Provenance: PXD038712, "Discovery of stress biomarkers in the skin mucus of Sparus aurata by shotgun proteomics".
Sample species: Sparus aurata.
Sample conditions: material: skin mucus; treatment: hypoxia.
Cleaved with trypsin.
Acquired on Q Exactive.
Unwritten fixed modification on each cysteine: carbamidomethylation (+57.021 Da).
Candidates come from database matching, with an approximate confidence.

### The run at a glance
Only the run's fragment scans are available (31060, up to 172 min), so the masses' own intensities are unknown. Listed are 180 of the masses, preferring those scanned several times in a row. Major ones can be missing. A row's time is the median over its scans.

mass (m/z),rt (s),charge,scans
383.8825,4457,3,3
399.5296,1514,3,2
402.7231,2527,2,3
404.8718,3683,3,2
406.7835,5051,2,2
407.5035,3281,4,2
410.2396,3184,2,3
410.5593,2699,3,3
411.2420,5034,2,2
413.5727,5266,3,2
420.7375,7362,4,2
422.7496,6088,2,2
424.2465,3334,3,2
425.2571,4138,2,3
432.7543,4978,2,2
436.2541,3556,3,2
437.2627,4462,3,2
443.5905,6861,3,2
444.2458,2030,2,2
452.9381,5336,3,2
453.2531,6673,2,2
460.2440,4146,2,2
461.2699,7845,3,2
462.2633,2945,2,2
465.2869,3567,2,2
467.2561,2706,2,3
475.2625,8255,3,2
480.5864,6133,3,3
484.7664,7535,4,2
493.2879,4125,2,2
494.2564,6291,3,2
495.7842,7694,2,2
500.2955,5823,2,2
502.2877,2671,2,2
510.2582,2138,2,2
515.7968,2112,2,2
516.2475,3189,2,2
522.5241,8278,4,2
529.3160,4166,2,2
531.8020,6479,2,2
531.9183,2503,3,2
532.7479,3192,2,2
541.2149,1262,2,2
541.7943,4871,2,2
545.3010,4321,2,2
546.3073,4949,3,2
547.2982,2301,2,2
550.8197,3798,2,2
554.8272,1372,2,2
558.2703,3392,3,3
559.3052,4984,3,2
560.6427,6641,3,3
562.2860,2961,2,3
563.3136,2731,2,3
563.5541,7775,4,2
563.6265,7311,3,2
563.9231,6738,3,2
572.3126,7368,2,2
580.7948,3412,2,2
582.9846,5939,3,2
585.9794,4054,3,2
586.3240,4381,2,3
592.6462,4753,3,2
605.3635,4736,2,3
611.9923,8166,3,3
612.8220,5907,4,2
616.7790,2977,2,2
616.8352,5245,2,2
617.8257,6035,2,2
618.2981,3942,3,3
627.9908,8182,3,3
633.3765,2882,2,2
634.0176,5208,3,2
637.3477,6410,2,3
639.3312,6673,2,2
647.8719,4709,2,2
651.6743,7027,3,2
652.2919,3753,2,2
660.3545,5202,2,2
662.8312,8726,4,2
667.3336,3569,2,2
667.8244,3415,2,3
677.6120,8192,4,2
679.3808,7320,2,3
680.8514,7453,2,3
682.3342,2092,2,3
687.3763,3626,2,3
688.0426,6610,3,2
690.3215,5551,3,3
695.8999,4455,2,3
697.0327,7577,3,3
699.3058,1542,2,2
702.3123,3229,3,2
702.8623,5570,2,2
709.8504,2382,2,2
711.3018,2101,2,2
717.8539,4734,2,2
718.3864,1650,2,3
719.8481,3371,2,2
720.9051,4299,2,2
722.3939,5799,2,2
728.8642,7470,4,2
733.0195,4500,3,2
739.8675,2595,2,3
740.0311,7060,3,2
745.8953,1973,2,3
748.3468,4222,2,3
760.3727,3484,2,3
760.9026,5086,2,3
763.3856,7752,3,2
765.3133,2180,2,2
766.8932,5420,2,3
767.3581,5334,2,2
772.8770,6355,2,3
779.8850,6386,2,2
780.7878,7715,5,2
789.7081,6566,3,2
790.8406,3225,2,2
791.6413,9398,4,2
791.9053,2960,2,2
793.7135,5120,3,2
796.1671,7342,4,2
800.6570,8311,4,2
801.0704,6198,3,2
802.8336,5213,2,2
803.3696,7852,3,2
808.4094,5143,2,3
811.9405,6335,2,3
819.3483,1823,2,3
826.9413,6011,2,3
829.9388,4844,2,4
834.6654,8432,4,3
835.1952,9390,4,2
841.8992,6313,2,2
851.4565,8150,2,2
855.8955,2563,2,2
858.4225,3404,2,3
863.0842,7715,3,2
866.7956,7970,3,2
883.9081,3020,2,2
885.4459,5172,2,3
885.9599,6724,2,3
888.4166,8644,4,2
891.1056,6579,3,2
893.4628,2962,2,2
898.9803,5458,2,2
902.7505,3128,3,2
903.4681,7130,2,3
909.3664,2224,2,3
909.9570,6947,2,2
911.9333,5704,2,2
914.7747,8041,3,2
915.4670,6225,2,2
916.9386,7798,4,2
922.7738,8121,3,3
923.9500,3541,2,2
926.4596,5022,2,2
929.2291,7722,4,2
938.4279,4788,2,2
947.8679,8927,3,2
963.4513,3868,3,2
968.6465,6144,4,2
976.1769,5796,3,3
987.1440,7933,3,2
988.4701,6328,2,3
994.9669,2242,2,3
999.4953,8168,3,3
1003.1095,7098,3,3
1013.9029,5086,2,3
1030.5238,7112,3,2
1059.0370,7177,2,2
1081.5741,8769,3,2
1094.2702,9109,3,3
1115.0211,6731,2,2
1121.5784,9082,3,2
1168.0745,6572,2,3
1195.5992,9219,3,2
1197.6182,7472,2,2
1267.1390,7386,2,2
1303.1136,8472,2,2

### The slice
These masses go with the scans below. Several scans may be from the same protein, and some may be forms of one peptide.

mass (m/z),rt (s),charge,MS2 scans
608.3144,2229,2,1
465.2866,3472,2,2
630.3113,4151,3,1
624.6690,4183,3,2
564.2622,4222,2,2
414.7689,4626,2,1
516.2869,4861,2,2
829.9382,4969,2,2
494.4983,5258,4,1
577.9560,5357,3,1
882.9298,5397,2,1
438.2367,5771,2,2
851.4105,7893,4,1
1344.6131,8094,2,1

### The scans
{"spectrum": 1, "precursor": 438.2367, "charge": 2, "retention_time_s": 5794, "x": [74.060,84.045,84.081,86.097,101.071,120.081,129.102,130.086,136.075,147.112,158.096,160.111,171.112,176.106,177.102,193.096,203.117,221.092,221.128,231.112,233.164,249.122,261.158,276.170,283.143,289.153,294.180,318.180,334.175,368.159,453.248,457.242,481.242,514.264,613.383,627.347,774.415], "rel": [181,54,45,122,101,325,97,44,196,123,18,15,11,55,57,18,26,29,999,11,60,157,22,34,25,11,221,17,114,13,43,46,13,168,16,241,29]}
Peaks accounted for: [(147.112, "y(1)"), (294.180, "y(2)"), (457.242, "y(3)"), (514.264, "y(4)"), (627.347, "y(5)"), (774.415, "y(6)"), (249.122, "b(2)"), (129.102, "y(1)-H2O"), (130.086, "y(1)-NH3"), (276.170, "y(2)-H2O"), (231.112, "b(2)-H2O"), (74.060, "a(1)"), (221.128, "a(2)"), (171.112, "int LG"), (193.096, "int GY-CO"), (221.092, "int GY"), (233.164, "int FL-CO"), (261.158, "int FL"), (318.180, "int FLG"), (334.175, "int LGY"), (368.159, "int GYF"), (481.242, "int FLGY"), (84.081, "immonium K-NH3"), (86.097, "immonium L/I"), (120.081, "immonium F"), (136.075, "immonium Y")]
Proposed peptide: TFLGYFK (0.99)
Protein: Scinderin like a (scinla, A0A671V0U3)

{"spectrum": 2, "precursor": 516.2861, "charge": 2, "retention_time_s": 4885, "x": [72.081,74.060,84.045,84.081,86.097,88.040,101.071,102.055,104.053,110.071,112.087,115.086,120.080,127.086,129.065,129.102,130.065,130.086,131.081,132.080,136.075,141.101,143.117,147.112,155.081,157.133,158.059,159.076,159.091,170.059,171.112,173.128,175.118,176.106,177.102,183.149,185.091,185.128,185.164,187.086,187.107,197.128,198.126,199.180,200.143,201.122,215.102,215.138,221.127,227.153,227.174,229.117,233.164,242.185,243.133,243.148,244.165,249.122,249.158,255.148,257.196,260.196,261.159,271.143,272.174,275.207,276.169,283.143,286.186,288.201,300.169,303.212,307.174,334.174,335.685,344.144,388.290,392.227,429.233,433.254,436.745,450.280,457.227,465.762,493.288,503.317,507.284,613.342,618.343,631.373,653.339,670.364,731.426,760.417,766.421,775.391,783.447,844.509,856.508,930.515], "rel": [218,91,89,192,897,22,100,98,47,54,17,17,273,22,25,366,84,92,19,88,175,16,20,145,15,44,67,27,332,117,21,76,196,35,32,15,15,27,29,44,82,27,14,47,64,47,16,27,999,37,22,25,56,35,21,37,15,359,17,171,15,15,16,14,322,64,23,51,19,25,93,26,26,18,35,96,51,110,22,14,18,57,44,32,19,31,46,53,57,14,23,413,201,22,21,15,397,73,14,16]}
Compared with scan 1, this peptide measures about 156.10 Da heavier. Shared peaks include scan 1's b(2). Shifted by that mass: scan 1's y(1) to 303.212 (y(2) here), y(2) to 450.280 (y(3) here), y(3) to 613.342 (y(4) here), y(4) to 670.364 (y(5) here), y(5) to 783.447 (y(6) here).
Peaks accounted for: [(175.118, "y(1)"), (303.212, "y(2)"), (450.280, "y(3)"), (613.342, "y(4)"), (307.174, "y(4)++"), (670.364, "y(5)"), (335.685, "y(5)++"), (783.447, "y(6)"), (392.227, "y(6)++"), (930.515, "y(7)"), (465.762, "y(7)++"), (249.122, "b(2)"), (429.233, "b(7)++"), (286.186, "y(2)-NH3"), (433.254, "y(3)-NH3"), (653.339, "y(5)-NH3"), (766.421, "y(6)-NH3"), (74.060, "a(1)"), (221.127, "a(2)"), (507.284, "p-H2O++"), (143.117, "int LG-CO"), (171.112, "int LG"), (233.164, "int FL-CO"), (261.159, "int FL"), (276.169, "int FK"), (334.174, "int LGY"), (84.081, "immonium K-NH3"), (86.097, "immonium L/I"), (112.087, "immonium R-NH3"), (120.080, "immonium F"), (136.075, "immonium Y")]
Proposed peptide: TFLGYFKR (0.99)
Protein: Scinderin like a (scinla, A0A671V0U3)
Probable second peptide in the scan: WLIDDLKK/2 at m/z 515.80, with y(1) 147.112, y(2) 275.207, b(2) 300.169, y(3) 388.290, y(4) 503.317, y(5) 618.343, y(6) 731.426, y(7) 844.509

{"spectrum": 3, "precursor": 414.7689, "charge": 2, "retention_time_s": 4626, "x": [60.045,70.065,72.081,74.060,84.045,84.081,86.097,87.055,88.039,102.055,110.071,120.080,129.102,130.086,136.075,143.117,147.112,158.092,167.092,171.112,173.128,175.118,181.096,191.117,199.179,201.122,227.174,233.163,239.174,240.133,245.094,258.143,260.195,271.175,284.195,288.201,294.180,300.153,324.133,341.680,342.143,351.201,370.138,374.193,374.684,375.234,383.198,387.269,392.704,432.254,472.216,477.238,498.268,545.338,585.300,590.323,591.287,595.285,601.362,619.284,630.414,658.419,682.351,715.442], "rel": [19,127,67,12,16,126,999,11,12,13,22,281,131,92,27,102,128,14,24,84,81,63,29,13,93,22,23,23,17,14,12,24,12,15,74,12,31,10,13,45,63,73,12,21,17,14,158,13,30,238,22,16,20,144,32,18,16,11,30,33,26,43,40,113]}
Peaks accounted for: [(175.118, "y(1)"), (288.201, "y(2)"), (375.234, "y(3)"), (432.254, "y(4)"), (545.338, "y(5)"), (658.419, "y(6)"), (715.442, "y(7)"), (171.112, "b(2)"), (284.195, "b(3)"), (158.092, "y(1)-NH3"), (271.175, "y(2)-NH3"), (143.117, "a(2)"), (173.128, "int SI-CO"), (199.179, "int LI-CO"), (201.122, "int SI"), (227.174, "int LI"), (240.133, "int IGS-H2O"), (258.143, "int IGS"), (60.045, "immonium S"), (86.097, "immonium L/I")]
Proposed peptide: LGLIGSIR (0.99)
Protein: Trifunctional enzyme subunit beta, mitochondrial (HADHB, A0A671VLM2)
Probable second peptide in the scan: M(ox)PSFGFK/2 at m/z 415.20, with y(1) 147.112, b(2) 245.094, y(2) 294.180, y(3) 351.201, y(4) 498.268, y(5) 585.300, y(6) 682.351

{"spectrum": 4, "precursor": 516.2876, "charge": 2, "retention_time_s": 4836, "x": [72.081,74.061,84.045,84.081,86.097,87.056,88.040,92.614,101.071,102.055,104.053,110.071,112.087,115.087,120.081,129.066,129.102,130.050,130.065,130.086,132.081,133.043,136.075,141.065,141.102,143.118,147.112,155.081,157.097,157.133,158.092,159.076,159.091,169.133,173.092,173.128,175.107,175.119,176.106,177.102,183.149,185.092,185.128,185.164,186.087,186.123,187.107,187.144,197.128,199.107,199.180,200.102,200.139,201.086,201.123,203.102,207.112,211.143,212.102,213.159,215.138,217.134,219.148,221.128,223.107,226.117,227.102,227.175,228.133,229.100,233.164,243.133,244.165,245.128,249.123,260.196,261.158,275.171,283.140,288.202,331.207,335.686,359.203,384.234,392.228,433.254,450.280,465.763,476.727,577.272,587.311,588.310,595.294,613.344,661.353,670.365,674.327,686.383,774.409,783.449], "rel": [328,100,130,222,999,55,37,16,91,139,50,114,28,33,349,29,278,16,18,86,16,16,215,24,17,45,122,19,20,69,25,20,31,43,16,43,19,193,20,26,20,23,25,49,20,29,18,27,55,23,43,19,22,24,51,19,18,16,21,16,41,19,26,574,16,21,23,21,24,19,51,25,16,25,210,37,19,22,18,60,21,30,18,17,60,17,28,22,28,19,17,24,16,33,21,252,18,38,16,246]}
Same precursor as scan 2. The peaks in common include scan 2's y(1), y(3), y(4), y(5), y(5)++, y(6), y(6)++ and y(7)++.
Peaks accounted for: [(175.119, "y(1)"), (450.280, "y(3)"), (613.344, "y(4)"), (670.365, "y(5)"), (335.686, "y(5)++"), (783.449, "y(6)"), (392.228, "y(6)++"), (465.763, "y(7)++"), (249.123, "b(2)"), (158.092, "y(1)-NH3"), (433.254, "y(3)-NH3"), (74.061, "a(1)"), (221.128, "a(2)"), (233.164, "int FL-CO"), (261.158, "int FL"), (84.081, "immonium K-NH3"), (86.097, "immonium L/I"), (112.087, "immonium R-NH3"), (120.081, "immonium F"), (136.075, "immonium Y")]
Proposed peptide: TFLGYFKR (0.99)
Protein: Scinderin like a (scinla, A0A671V0U3)

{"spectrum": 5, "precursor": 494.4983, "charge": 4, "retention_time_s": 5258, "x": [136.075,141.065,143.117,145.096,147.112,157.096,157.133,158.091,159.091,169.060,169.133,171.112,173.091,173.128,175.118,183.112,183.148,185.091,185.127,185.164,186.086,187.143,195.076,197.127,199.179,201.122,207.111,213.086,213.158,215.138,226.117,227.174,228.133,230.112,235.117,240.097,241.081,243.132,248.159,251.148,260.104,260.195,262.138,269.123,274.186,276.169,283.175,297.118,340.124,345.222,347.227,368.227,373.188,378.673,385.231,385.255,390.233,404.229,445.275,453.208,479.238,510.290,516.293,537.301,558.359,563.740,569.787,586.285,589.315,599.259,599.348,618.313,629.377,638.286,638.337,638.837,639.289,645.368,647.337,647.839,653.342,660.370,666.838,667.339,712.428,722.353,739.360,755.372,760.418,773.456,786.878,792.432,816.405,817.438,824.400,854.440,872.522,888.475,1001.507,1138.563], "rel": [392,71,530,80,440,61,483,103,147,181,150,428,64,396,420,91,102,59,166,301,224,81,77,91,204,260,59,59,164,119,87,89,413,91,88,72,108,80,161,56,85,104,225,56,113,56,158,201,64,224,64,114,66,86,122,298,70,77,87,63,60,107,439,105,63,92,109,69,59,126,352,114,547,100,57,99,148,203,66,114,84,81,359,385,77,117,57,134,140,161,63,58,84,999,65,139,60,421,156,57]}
Peaks accounted for: [(147.112, "y(1)"), (262.138, "y(2)"), (390.233, "y(3)"), (537.301, "y(4)"), (755.372, "y(6)"), (854.440, "y(7)"), (1001.507, "y(8)"), (1138.563, "y(9)"), (569.787, "y(9)++"), (618.313, "y(10)++"), (666.838, "y(11)++"), (201.122, "b(2)"), (786.878, "y(13)-NH3++"), (183.112, "b(2)-H2O"), (173.128, "a(2)"), (667.339, "y(11)++ M+1")]
Proposed peptide: VTQGQEPPHFVSMFKDK (0.99)
Protein: Scinderin like a (scinla, A0A671V0U3)

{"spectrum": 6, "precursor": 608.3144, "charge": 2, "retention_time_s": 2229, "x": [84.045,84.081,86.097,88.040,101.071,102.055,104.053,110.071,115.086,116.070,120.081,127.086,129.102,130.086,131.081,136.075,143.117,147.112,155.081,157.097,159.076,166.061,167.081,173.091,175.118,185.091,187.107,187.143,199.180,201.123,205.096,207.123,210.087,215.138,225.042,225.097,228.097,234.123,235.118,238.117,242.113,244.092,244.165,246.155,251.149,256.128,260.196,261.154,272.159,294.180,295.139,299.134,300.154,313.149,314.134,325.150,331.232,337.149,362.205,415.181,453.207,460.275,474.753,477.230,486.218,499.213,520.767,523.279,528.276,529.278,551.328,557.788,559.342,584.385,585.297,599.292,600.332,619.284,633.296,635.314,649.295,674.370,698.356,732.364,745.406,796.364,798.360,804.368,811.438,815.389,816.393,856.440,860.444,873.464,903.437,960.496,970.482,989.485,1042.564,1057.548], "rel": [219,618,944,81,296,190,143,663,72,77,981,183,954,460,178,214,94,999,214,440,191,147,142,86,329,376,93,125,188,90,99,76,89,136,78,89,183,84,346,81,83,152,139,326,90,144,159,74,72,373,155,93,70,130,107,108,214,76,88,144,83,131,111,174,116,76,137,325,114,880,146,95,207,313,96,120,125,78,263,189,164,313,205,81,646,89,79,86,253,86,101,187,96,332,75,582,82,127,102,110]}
Peaks accounted for: [(147.112, "y(1)"), (260.196, "y(2)"), (331.232, "y(3)"), (460.275, "y(4)"), (559.342, "y(5)"), (674.370, "y(6)"), (745.406, "y(7)"), (873.464, "y(8)"), (960.496, "y(9)"), (1057.548, "y(10)"), (529.278, "y(10)++"), (557.788, "y(11)++"), (159.076, "b(2)"), (256.128, "b(3)"), (129.102, "y(1)-H2O"), (130.086, "y(1)-NH3"), (856.440, "y(8)-NH3"), (520.767, "y(10)-NH3++"), (238.117, "b(3)-H2O"), (325.150, "b(4)-H2O"), (453.207, "b(5)-H2O"), (131.081, "a(2)"), (242.113, "int GPS"), (295.139, "int PSQ-H2O"), (300.154, "int VEA"), (313.149, "int PSQ"), (415.181, "int ADVE"), (499.213, "int PSQAD"), (84.045, "immonium E-H2O"), (84.081, "immonium K-NH3"), (86.097, "immonium L/I"), (88.040, "immonium D"), (101.071, "immonium Q"), (102.055, "immonium E")]
Proposed peptide: TGPSQADVEAIK (0.99)
Protein: Small nuclear ribonucleoprotein polypeptide A' (SNRPA1, A0A671UBW3)

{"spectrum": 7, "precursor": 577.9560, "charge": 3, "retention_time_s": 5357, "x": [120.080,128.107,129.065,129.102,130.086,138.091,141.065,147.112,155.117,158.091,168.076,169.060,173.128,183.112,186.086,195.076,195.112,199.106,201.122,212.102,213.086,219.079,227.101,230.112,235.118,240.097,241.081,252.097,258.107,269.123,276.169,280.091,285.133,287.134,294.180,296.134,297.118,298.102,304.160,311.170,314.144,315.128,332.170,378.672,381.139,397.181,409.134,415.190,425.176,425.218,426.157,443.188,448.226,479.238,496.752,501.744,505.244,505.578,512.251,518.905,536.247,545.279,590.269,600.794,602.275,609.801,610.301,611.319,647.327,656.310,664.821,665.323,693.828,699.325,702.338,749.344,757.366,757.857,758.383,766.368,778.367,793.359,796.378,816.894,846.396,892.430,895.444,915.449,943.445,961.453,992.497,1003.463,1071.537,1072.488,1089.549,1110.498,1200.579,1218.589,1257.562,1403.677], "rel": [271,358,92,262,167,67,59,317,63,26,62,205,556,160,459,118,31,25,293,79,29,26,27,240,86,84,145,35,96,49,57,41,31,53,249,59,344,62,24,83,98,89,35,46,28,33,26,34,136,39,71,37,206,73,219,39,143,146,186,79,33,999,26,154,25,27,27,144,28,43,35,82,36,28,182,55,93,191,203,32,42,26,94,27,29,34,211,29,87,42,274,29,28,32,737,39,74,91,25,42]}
Against scan 5, this peptide measures about 243.12 Da lighter. Recurring here: scan 5's b(2) and y(1). Shifted by that mass: scan 5's y(4) to 294.180 (y(2) here), y(6) to 512.251 (y(4) here), y(7) to 611.319 (y(5) here), y(8) to 758.383 (y(6) here), y(9) to 895.444 (y(7) here).
Peaks accounted for: [(147.112, "y(1)"), (294.180, "y(2)"), (425.218, "y(3)"), (512.251, "y(4)"), (611.319, "y(5)"), (758.383, "y(6)"), (895.444, "y(7)"), (448.226, "y(7)++"), (992.497, "y(8)"), (496.752, "y(8)++"), (1089.549, "y(9)"), (545.279, "y(9)++"), (1218.589, "y(10)"), (609.801, "y(10)++"), (1403.677, "y(12)"), (702.338, "y(12)++"), (766.368, "y(13)++"), (816.894, "y(14)++"), (201.122, "b(2)"), (129.102, "y(1)-H2O"), (130.086, "y(1)-NH3"), (276.169, "y(2)-H2O"), (1071.537, "y(9)-H2O"), (1200.579, "y(10)-H2O"), (600.794, "y(10)-H2O++"), (664.821, "y(11)-H2O++"), (693.828, "y(12)-NH3++"), (757.366, "y(13)-H2O++"), (757.857, "y(13)-NH3++"), (183.112, "b(2)-H2O"), (311.170, "b(3)-H2O"), (173.128, "a(2)"), (158.091, "int QG-CO"), (186.086, "int QG"), (195.112, "int PP"), (199.106, "int EP-CO"), (212.102, "int TQ-H2O"), (219.079, "int SM"), (227.101, "int EP"), (230.112, "int TQ"), (235.118, "int PH"), (240.097, "int QE-H2O"), (258.107, "int QE"), (269.123, "int TQG-H2O"), (285.133, "int HF"), (287.134, "int TQG"), (297.118, "int GQE-H2O"), (314.144, "int QGQ"), (315.128, "int GQE"), (332.170, "int PPH"), (415.190, "int TQGQ"), (443.188, "int QGQE"), (479.238, "int PPHF"), (699.325, "int PHFVSM"), (120.080, "immonium F"), (610.301, "y(10)++ M+1")]
Proposed peptide: VTQGQEPPHFVSMFK (0.99)
Protein: Scinderin like a (scinla, A0A671V0U3)

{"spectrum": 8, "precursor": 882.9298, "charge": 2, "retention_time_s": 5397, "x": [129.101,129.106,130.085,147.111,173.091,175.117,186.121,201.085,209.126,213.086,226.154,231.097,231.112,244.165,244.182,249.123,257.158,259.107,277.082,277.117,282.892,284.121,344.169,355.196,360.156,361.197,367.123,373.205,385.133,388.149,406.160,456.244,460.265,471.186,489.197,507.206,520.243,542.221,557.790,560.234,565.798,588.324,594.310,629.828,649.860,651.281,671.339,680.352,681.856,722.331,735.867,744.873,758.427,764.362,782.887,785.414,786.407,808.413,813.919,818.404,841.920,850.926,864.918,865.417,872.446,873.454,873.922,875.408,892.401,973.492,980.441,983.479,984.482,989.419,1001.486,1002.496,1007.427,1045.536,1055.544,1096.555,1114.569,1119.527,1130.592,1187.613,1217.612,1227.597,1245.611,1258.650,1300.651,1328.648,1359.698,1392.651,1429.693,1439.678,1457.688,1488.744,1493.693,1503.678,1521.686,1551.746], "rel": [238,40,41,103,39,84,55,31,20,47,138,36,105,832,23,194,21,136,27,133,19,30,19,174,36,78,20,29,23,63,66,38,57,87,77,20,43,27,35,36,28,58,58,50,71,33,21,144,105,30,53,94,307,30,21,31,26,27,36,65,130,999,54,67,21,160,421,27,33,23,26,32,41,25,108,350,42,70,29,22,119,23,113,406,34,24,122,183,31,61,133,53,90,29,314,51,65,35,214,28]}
Peaks accounted for: [(175.117, "y(1)"), (361.197, "y(2)"), (460.265, "y(3)"), (588.324, "y(4)"), (758.427, "y(6)"), (873.454, "y(7)"), (1002.496, "y(8)"), (1130.592, "y(9)"), (565.798, "y(9)++"), (1187.613, "y(10)"), (594.310, "y(10)++"), (1258.650, "y(11)"), (629.828, "y(11)++"), (1359.698, "y(12)"), (680.352, "y(12)++"), (1488.744, "y(13)"), (744.873, "y(13)++"), (818.404, "y(14)++"), (277.117, "b(2)"), (406.160, "b(3)"), (507.206, "b(4)"), (892.401, "b(8)"), (1007.427, "b(9)"), (344.169, "y(2)-NH3"), (984.482, "y(8)-H2O"), (735.867, "y(13)-H2O++"), (259.107, "b(2)-H2O"), (388.149, "b(3)-H2O"), (489.197, "b(4)-H2O"), (560.234, "b(5)-H2O"), (989.419, "b(9)-H2O"), (249.123, "a(2)"), (873.922, "p-H2O++"), (173.091, "int TA"), (186.121, "int GK"), (213.086, "int ET-H2O"), (231.097, "int ET"), (257.158, "int AGK")]
Proposed peptide: EFETAGKEDGLQVWR (0.99)
Protein: Scinderin like a (scinla, A0A671V0U3)

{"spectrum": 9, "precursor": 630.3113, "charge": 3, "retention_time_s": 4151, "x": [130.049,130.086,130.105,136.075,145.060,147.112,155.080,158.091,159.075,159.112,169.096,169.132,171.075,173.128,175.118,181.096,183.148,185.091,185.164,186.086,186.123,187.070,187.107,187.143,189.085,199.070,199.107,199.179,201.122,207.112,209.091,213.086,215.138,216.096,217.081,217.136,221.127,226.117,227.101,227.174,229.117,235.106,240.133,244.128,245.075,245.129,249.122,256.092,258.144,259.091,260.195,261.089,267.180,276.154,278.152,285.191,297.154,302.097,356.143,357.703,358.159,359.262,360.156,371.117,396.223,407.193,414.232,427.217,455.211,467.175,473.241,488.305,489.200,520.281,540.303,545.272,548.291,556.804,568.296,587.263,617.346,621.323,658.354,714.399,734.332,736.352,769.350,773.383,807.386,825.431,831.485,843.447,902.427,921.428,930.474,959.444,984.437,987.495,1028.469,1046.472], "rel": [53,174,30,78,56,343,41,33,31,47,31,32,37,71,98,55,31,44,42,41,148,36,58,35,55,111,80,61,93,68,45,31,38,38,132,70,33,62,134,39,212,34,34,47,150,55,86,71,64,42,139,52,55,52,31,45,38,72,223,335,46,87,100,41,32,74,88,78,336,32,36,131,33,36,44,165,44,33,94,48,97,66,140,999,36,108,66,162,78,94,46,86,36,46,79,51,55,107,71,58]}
Peaks accounted for: [(147.112, "y(1)"), (260.195, "y(2)"), (359.262, "y(3)"), (488.305, "y(4)"), (617.346, "y(5)"), (714.399, "y(6)"), (357.703, "y(6)++"), (843.447, "y(7)"), (930.474, "y(8)"), (987.495, "y(9)"), (186.123, "b(2)"), (285.191, "b(3)"), (414.232, "b(4)"), (545.272, "b(5)"), (658.354, "b(6)"), (773.383, "b(7)"), (902.427, "b(8)"), (959.444, "b(9)"), (1046.472, "b(10)"), (130.086, "y(1)-NH3"), (825.431, "y(7)-H2O"), (169.096, "b(2)-NH3"), (267.180, "b(3)-H2O"), (396.223, "b(4)-H2O"), (199.107, "b(4)-NH3++"), (1028.469, "b(10)-H2O"), (145.060, "int GS"), (159.075, "int EG-CO"), (187.070, "int EG"), (189.085, "int SE-CO"), (199.070, "int SE-H2O"), (201.122, "int VE-CO"), (209.091, "int EP-H2O"), (217.081, "int SE"), (217.136, "int MI-CO"), (227.101, "int EP"), (229.117, "int VE"), (245.075, "int DE"), (245.129, "int MI"), (259.091, "int EE"), (261.089, "int EM"), (302.097, "int DEG"), (356.143, "int EPE"), (358.159, "int IDE"), (360.156, "int VEM"), (455.211, "int PEEV"), (473.241, "int VEMI"), (489.200, "int EMID"), (568.296, "int PEEVI")]
Proposed peptide: GKVEMIDEGSEPEEVIK (0.99)
Protein: Scinderin like a (scinla, A0A671V0U3)

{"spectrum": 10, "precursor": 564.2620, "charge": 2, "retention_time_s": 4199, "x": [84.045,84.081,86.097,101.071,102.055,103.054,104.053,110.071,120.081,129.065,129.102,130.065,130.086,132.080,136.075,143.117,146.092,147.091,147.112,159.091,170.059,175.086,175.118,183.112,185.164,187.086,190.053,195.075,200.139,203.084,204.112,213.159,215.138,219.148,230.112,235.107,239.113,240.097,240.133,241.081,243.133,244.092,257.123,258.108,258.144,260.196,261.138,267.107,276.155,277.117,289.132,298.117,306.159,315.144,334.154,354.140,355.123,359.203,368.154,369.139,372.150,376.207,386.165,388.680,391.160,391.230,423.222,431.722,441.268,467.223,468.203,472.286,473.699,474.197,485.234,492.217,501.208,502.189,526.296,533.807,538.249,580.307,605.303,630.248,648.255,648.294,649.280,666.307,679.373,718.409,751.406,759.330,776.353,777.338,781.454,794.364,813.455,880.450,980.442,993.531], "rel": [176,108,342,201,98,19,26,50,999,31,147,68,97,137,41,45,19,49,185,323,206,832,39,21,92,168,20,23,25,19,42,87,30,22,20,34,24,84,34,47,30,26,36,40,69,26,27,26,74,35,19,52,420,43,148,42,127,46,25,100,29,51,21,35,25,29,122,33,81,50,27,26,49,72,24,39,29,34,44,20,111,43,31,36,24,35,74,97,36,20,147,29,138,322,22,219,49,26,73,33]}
Peaks accounted for: [(147.112, "y(1)"), (276.155, "y(2)"), (423.222, "y(3)"), (538.249, "y(4)"), (666.307, "y(5)"), (794.364, "y(6)"), (980.442, "y(7)"), (334.154, "b(2)"), (129.102, "y(1)-H2O"), (130.086, "y(1)-NH3"), (258.144, "y(2)-H2O"), (648.294, "y(5)-H2O"), (649.280, "y(5)-NH3"), (776.353, "y(6)-H2O"), (777.338, "y(6)-NH3"), (388.680, "y(6)-H2O++"), (306.159, "a(2)"), (244.092, "int QD"), (257.123, "int QQ"), (277.117, "int FE"), (315.144, "int WQ"), (372.150, "int QQD"), (391.160, "int QDF"), (84.045, "immonium E-H2O"), (84.081, "immonium K-NH3"), (101.071, "immonium Q"), (102.055, "immonium E"), (120.081, "immonium F"), (159.091, "immonium W")]
Proposed peptide: FWQQDFEK (0.99)
Protein: Scinderin like a (scinla, A0A671V0U3)

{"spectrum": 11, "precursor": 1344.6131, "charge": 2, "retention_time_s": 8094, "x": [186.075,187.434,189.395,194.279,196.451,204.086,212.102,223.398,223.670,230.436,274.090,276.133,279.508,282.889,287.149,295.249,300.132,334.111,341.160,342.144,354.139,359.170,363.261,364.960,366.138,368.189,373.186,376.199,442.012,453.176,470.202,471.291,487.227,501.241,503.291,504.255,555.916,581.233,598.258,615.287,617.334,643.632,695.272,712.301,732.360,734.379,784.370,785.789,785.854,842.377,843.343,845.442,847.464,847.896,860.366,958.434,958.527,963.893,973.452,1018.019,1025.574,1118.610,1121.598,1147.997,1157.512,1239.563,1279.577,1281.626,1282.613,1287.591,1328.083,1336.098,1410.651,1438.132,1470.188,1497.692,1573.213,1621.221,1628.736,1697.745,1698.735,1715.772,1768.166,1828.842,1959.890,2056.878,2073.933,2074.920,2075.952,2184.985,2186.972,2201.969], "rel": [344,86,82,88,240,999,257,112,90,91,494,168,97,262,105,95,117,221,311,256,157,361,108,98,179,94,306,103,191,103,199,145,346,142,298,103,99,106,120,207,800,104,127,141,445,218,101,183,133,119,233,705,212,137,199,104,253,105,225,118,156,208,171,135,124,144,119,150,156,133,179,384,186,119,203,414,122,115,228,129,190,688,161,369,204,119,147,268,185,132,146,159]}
Peaks accounted for: [(503.291, "y(5)"), (617.334, "y(6)"), (732.360, "y(7)"), (845.442, "y(8)"), (958.527, "y(9)"), (1121.598, "y(10)"), (1281.626, "y(11)"), (1410.651, "y(12)"), (1497.692, "y(13)"), (1628.736, "y(14)"), (1715.772, "y(15)"), (1828.842, "y(16)"), (1959.890, "y(17)"), (2073.933, "y(18)"), (2201.969, "y(19)"), (1287.591, "y(22)++"), (212.102, "b(2)"), (359.170, "b(3)"), (487.227, "b(4)"), (615.287, "b(5)"), (860.366, "b(7)"), (973.452, "b(8)"), (1697.745, "y(15)-H2O"), (1698.735, "y(15)-NH3"), (341.160, "b(3)-H2O"), (342.144, "b(3)-NH3"), (470.202, "b(4)-NH3"), (598.258, "b(5)-NH3"), (712.301, "b(6)-NH3"), (843.343, "b(7)-NH3"), (1336.098, "p-NH3++"), (276.133, "int FQ"), (373.186, "int PFQ"), (501.241, "int PFQQ"), (2074.920, "y(18) M+1")]
Proposed peptide: NPFQQNMLSMSECYILDNGGNKK (0.99)
Protein: Scinderin like a (scinla, A0A671V0U3)

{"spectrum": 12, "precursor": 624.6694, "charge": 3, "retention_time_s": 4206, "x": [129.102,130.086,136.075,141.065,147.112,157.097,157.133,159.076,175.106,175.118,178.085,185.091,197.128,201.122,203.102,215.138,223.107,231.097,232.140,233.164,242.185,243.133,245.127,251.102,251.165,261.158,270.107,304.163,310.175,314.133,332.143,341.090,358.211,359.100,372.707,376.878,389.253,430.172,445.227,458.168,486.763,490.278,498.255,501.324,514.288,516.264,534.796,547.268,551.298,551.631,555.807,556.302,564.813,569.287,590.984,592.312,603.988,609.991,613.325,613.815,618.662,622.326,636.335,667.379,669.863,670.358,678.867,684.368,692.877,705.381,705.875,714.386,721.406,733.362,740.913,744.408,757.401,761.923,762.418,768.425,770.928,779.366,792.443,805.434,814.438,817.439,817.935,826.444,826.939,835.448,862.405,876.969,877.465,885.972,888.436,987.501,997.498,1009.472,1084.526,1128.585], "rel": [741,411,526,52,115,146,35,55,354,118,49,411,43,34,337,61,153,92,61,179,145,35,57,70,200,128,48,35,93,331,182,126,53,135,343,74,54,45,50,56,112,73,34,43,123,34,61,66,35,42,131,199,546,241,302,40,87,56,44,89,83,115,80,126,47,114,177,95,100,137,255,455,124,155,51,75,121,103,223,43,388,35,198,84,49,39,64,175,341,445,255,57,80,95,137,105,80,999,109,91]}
Peaks accounted for: [(175.118, "y(1)"), (232.140, "y(2)"), (501.324, "y(4)"), (251.165, "y(4)++"), (744.408, "y(6)"), (372.707, "y(6)++"), (564.813, "y(9)++"), (622.326, "y(10)++"), (678.867, "y(11)++"), (714.386, "y(12)++"), (770.928, "y(13)++"), (514.288, "y(13)+++"), (835.448, "y(14)++"), (885.972, "y(15)++"), (590.984, "y(15)+++"), (203.102, "b(2)"), (332.143, "b(3)"), (445.227, "b(4)"), (516.264, "b(5)"), (1128.585, "b(10)"), (555.807, "y(9)-H2O++"), (556.302, "y(9)-NH3++"), (613.325, "y(10)-H2O++"), (613.815, "y(10)-NH3++"), (669.863, "y(11)-H2O++"), (670.358, "y(11)-NH3++"), (705.381, "y(12)-H2O++"), (705.875, "y(12)-NH3++"), (761.923, "y(13)-H2O++"), (762.418, "y(13)-NH3++"), (826.444, "y(14)-H2O++"), (826.939, "y(14)-NH3++"), (876.969, "y(15)-H2O++"), (877.465, "y(15)-NH3++"), (185.091, "b(2)-H2O"), (314.133, "b(3)-H2O"), (498.255, "b(5)-H2O"), (175.106, "a(2)"), (618.662, "p-H2O+++"), (215.138, "int EL-CO"), (231.097, "int TE"), (243.133, "int EL")]
Proposed peptide: TTELAIDIRDNELRGR (0.99)
Protein: Scinderin like a (scinla, A0A671V0U3)

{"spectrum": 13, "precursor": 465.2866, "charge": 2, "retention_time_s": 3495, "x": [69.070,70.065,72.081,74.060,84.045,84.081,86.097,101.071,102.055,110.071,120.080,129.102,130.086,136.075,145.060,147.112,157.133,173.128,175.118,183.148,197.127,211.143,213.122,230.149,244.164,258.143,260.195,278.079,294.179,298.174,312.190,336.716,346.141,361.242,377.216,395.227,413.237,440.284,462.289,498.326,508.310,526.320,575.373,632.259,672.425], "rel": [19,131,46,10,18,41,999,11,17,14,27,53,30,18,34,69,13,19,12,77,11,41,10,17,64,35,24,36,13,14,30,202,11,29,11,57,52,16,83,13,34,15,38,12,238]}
Peaks accounted for: [(147.112, "y(1)"), (260.195, "y(2)"), (361.242, "y(3)"), (462.289, "y(4)"), (575.373, "y(5)"), (672.425, "y(6)"), (336.716, "y(6)++"), (145.060, "b(2)"), (258.143, "b(3)"), (129.102, "y(1)-H2O"), (130.086, "y(1)-NH3"), (230.149, "a(3)"), (183.148, "int IP-CO"), (211.143, "int IP"), (294.179, "int PIT-H2O"), (312.190, "int PIT"), (413.237, "int PITT"), (526.320, "int PITTI"), (70.065, "immonium P"), (74.060, "immonium T"), (84.081, "immonium K-NH3"), (86.097, "immonium L/I")]
Proposed peptide: SGIPITTIK (0.99)
Protein: Scinderin like a (scinla, A0A671V0U3)

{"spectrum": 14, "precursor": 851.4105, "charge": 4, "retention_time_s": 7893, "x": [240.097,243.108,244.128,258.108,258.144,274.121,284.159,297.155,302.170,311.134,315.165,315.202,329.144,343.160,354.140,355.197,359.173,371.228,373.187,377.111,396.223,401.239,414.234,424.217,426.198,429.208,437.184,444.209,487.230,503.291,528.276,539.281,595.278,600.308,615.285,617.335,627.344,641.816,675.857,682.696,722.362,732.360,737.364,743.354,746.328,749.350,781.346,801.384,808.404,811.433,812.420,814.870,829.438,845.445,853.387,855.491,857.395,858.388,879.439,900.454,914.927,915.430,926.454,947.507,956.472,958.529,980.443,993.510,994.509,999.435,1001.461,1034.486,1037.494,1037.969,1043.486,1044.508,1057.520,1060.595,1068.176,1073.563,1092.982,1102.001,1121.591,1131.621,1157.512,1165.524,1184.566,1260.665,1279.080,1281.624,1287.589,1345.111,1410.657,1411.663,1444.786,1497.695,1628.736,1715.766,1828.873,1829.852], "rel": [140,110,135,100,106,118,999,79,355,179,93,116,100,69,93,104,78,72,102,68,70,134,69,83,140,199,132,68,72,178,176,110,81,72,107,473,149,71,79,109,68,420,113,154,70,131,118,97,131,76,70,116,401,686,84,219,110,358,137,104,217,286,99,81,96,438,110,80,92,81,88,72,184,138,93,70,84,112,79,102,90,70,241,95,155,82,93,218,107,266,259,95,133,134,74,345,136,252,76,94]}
Against scan 11, the neutral mass is about 714.40 Da heavier. Shared peaks include scan 11's y(9), y(10), y(11), y(12), y(13), y(14), y(15) and y(22)++. Moved by the same mass: that scan's b(3) to 1073.563 (b(10) here).
Peaks accounted for: [(503.291, "y(5)"), (617.335, "y(6)"), (732.360, "y(7)"), (845.445, "y(8)"), (958.529, "y(9)"), (1121.591, "y(10)"), (1281.624, "y(11)"), (1410.657, "y(12)"), (1497.695, "y(13)"), (749.350, "y(13)++"), (1628.736, "y(14)"), (814.870, "y(14)++"), (1715.766, "y(15)"), (858.388, "y(15)++"), (914.927, "y(16)++"), (980.443, "y(17)++"), (1165.524, "y(20)++"), (1287.589, "y(22)++"), (1001.461, "y(26)+++"), (1034.486, "y(27)+++"), (302.170, "b(3)"), (401.239, "b(4)"), (829.438, "b(8)"), (1073.563, "b(10)"), (722.362, "b(13)++"), (600.308, "y(6)-NH3"), (1092.982, "y(19)-NH3++"), (1279.080, "y(22)-NH3++"), (284.159, "b(3)-H2O"), (811.433, "b(8)-H2O"), (528.276, "b(10)-H2O++"), (243.108, "int QN"), (244.128, "int DK"), (315.165, "int ADK"), (343.160, "int LDN"), (359.173, "int NPF"), (371.228, "int TVVA"), (373.187, "int PFQ"), (377.111, "int SEC"), (414.234, "int VADK"), (429.208, "int ADKN"), (437.184, "int CYI"), (487.230, "int NPFQ"), (615.285, "int PFQQN"), (746.328, "int PFQQNM"), (915.430, "y(16)++ M+1"), (1411.663, "y(12) M+1")]
Proposed peptide: TTVVADKNPFQQNMLSMSECYILDNGGNKK (0.99)
Protein: Scinderin like a (scinla, A0A671V0U3)

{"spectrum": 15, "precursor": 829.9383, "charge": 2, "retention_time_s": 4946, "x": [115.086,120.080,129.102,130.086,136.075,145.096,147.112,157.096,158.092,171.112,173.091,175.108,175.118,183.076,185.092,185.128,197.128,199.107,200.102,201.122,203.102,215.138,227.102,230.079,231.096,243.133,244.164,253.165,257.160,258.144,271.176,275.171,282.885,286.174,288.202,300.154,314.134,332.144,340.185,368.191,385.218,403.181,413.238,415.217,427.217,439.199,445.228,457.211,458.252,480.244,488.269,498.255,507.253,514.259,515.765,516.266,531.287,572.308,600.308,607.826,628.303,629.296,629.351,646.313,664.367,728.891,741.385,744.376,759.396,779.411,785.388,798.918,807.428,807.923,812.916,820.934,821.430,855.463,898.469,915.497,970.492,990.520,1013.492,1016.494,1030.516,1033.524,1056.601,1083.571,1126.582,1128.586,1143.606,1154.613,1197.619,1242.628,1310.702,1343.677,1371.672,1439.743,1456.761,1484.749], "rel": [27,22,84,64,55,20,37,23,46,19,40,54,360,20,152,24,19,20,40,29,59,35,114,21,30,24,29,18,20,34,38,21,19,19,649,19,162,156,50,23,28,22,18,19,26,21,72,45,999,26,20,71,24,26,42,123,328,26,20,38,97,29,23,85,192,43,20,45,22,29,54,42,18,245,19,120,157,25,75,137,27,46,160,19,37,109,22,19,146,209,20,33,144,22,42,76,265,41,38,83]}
Against scan 12, this peptide measures about 213.12 Da lighter. Recurring here: scan 12's b(2), b(3), b(4), b(5), b(10) and y(1). Shifted by that mass, divided by the ion's charge: scan 12's y(4) to 288.202 (y(2) here), y(6) to 531.287 (y(4) here), y(9)++ to 458.252 (y(7)++ here), y(10)++ to 515.765 (y(8)++ here), y(11)++ to 572.308 (y(9)++ here).
Peaks accounted for: [(175.118, "y(1)"), (288.202, "y(2)"), (531.287, "y(4)"), (646.313, "y(5)"), (915.497, "y(7)"), (458.252, "y(7)++"), (1030.516, "y(8)"), (515.765, "y(8)++"), (1143.606, "y(9)"), (572.308, "y(9)++"), (607.826, "y(10)++"), (664.367, "y(11)++"), (1456.761, "y(12)"), (728.891, "y(12)++"), (779.411, "y(13)++"), (203.102, "b(2)"), (332.144, "b(3)"), (445.228, "b(4)"), (516.266, "b(5)"), (629.351, "b(6)"), (744.376, "b(7)"), (1128.586, "b(10)"), (1242.628, "b(11)"), (1371.672, "b(12)"), (1484.749, "b(13)"), (158.092, "y(1)-NH3"), (271.176, "y(2)-NH3"), (514.259, "y(4)-NH3"), (628.303, "y(5)-H2O"), (785.388, "y(6)-NH3"), (898.469, "y(7)-NH3"), (1013.492, "y(8)-NH3"), (507.253, "y(8)-NH3++"), (1126.582, "y(9)-NH3"), (1197.619, "y(10)-NH3"), (1310.702, "y(11)-NH3"), (1439.743, "y(12)-NH3"), (185.092, "b(2)-H2O"), (314.134, "b(3)-H2O"), (427.217, "b(4)-H2O"), (498.255, "b(5)-H2O"), (175.108, "a(2)"), (488.269, "a(5)"), (1343.677, "a(12)"), (820.934, "p-H2O++"), (821.430, "p-NH3++"), (185.128, "int LA"), (215.138, "int EL-CO"), (231.096, "int TE"), (243.133, "int EL"), (300.154, "int AID"), (385.218, "int DIR"), (413.238, "int LAID"), (415.217, "int TELA")]
Proposed peptide: TTELAIDIRDNELR (0.99)
Protein: Scinderin like a (scinla, A0A671V0U3)

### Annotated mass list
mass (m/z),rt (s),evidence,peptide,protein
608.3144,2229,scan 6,TGPSQADVEAIK,SNRPA1
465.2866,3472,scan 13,SGIPITTIK,scinla
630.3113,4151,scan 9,GKVEMIDEGSEPEEVIK,scinla
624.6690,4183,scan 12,TTELAIDIRDNELRGR,scinla
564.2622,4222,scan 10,FWQQDFEK,scinla
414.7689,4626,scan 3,LGLIGSIR,HADHB
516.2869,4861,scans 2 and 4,TFLGYFKR,scinla
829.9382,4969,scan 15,TTELAIDIRDNELR,scinla
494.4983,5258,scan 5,VTQGQEPPHFVSMFKDK,scinla
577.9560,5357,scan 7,VTQGQEPPHFVSMFK,scinla
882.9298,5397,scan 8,EFETAGKEDGLQVWR,scinla
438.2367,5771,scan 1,TFLGYFK,scinla
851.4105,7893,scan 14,TTVVADKNPFQQNMLSMSECYILDNGGNKK,scinla
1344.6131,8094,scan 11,NPFQQNMLSMSECYILDNGGNKK,scinla

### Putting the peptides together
- Scans 1, 2, 4, 5, 7, 8, 9, 10, 11, 12, 13, 14 and 15: 12 peptides of Scinderin like a (scinla, A0A671V0U3). These scans cover residues 6-20, 99-106, 183-215, 241-270, 454-470, 664-672 and 691-698 of its 716 residues.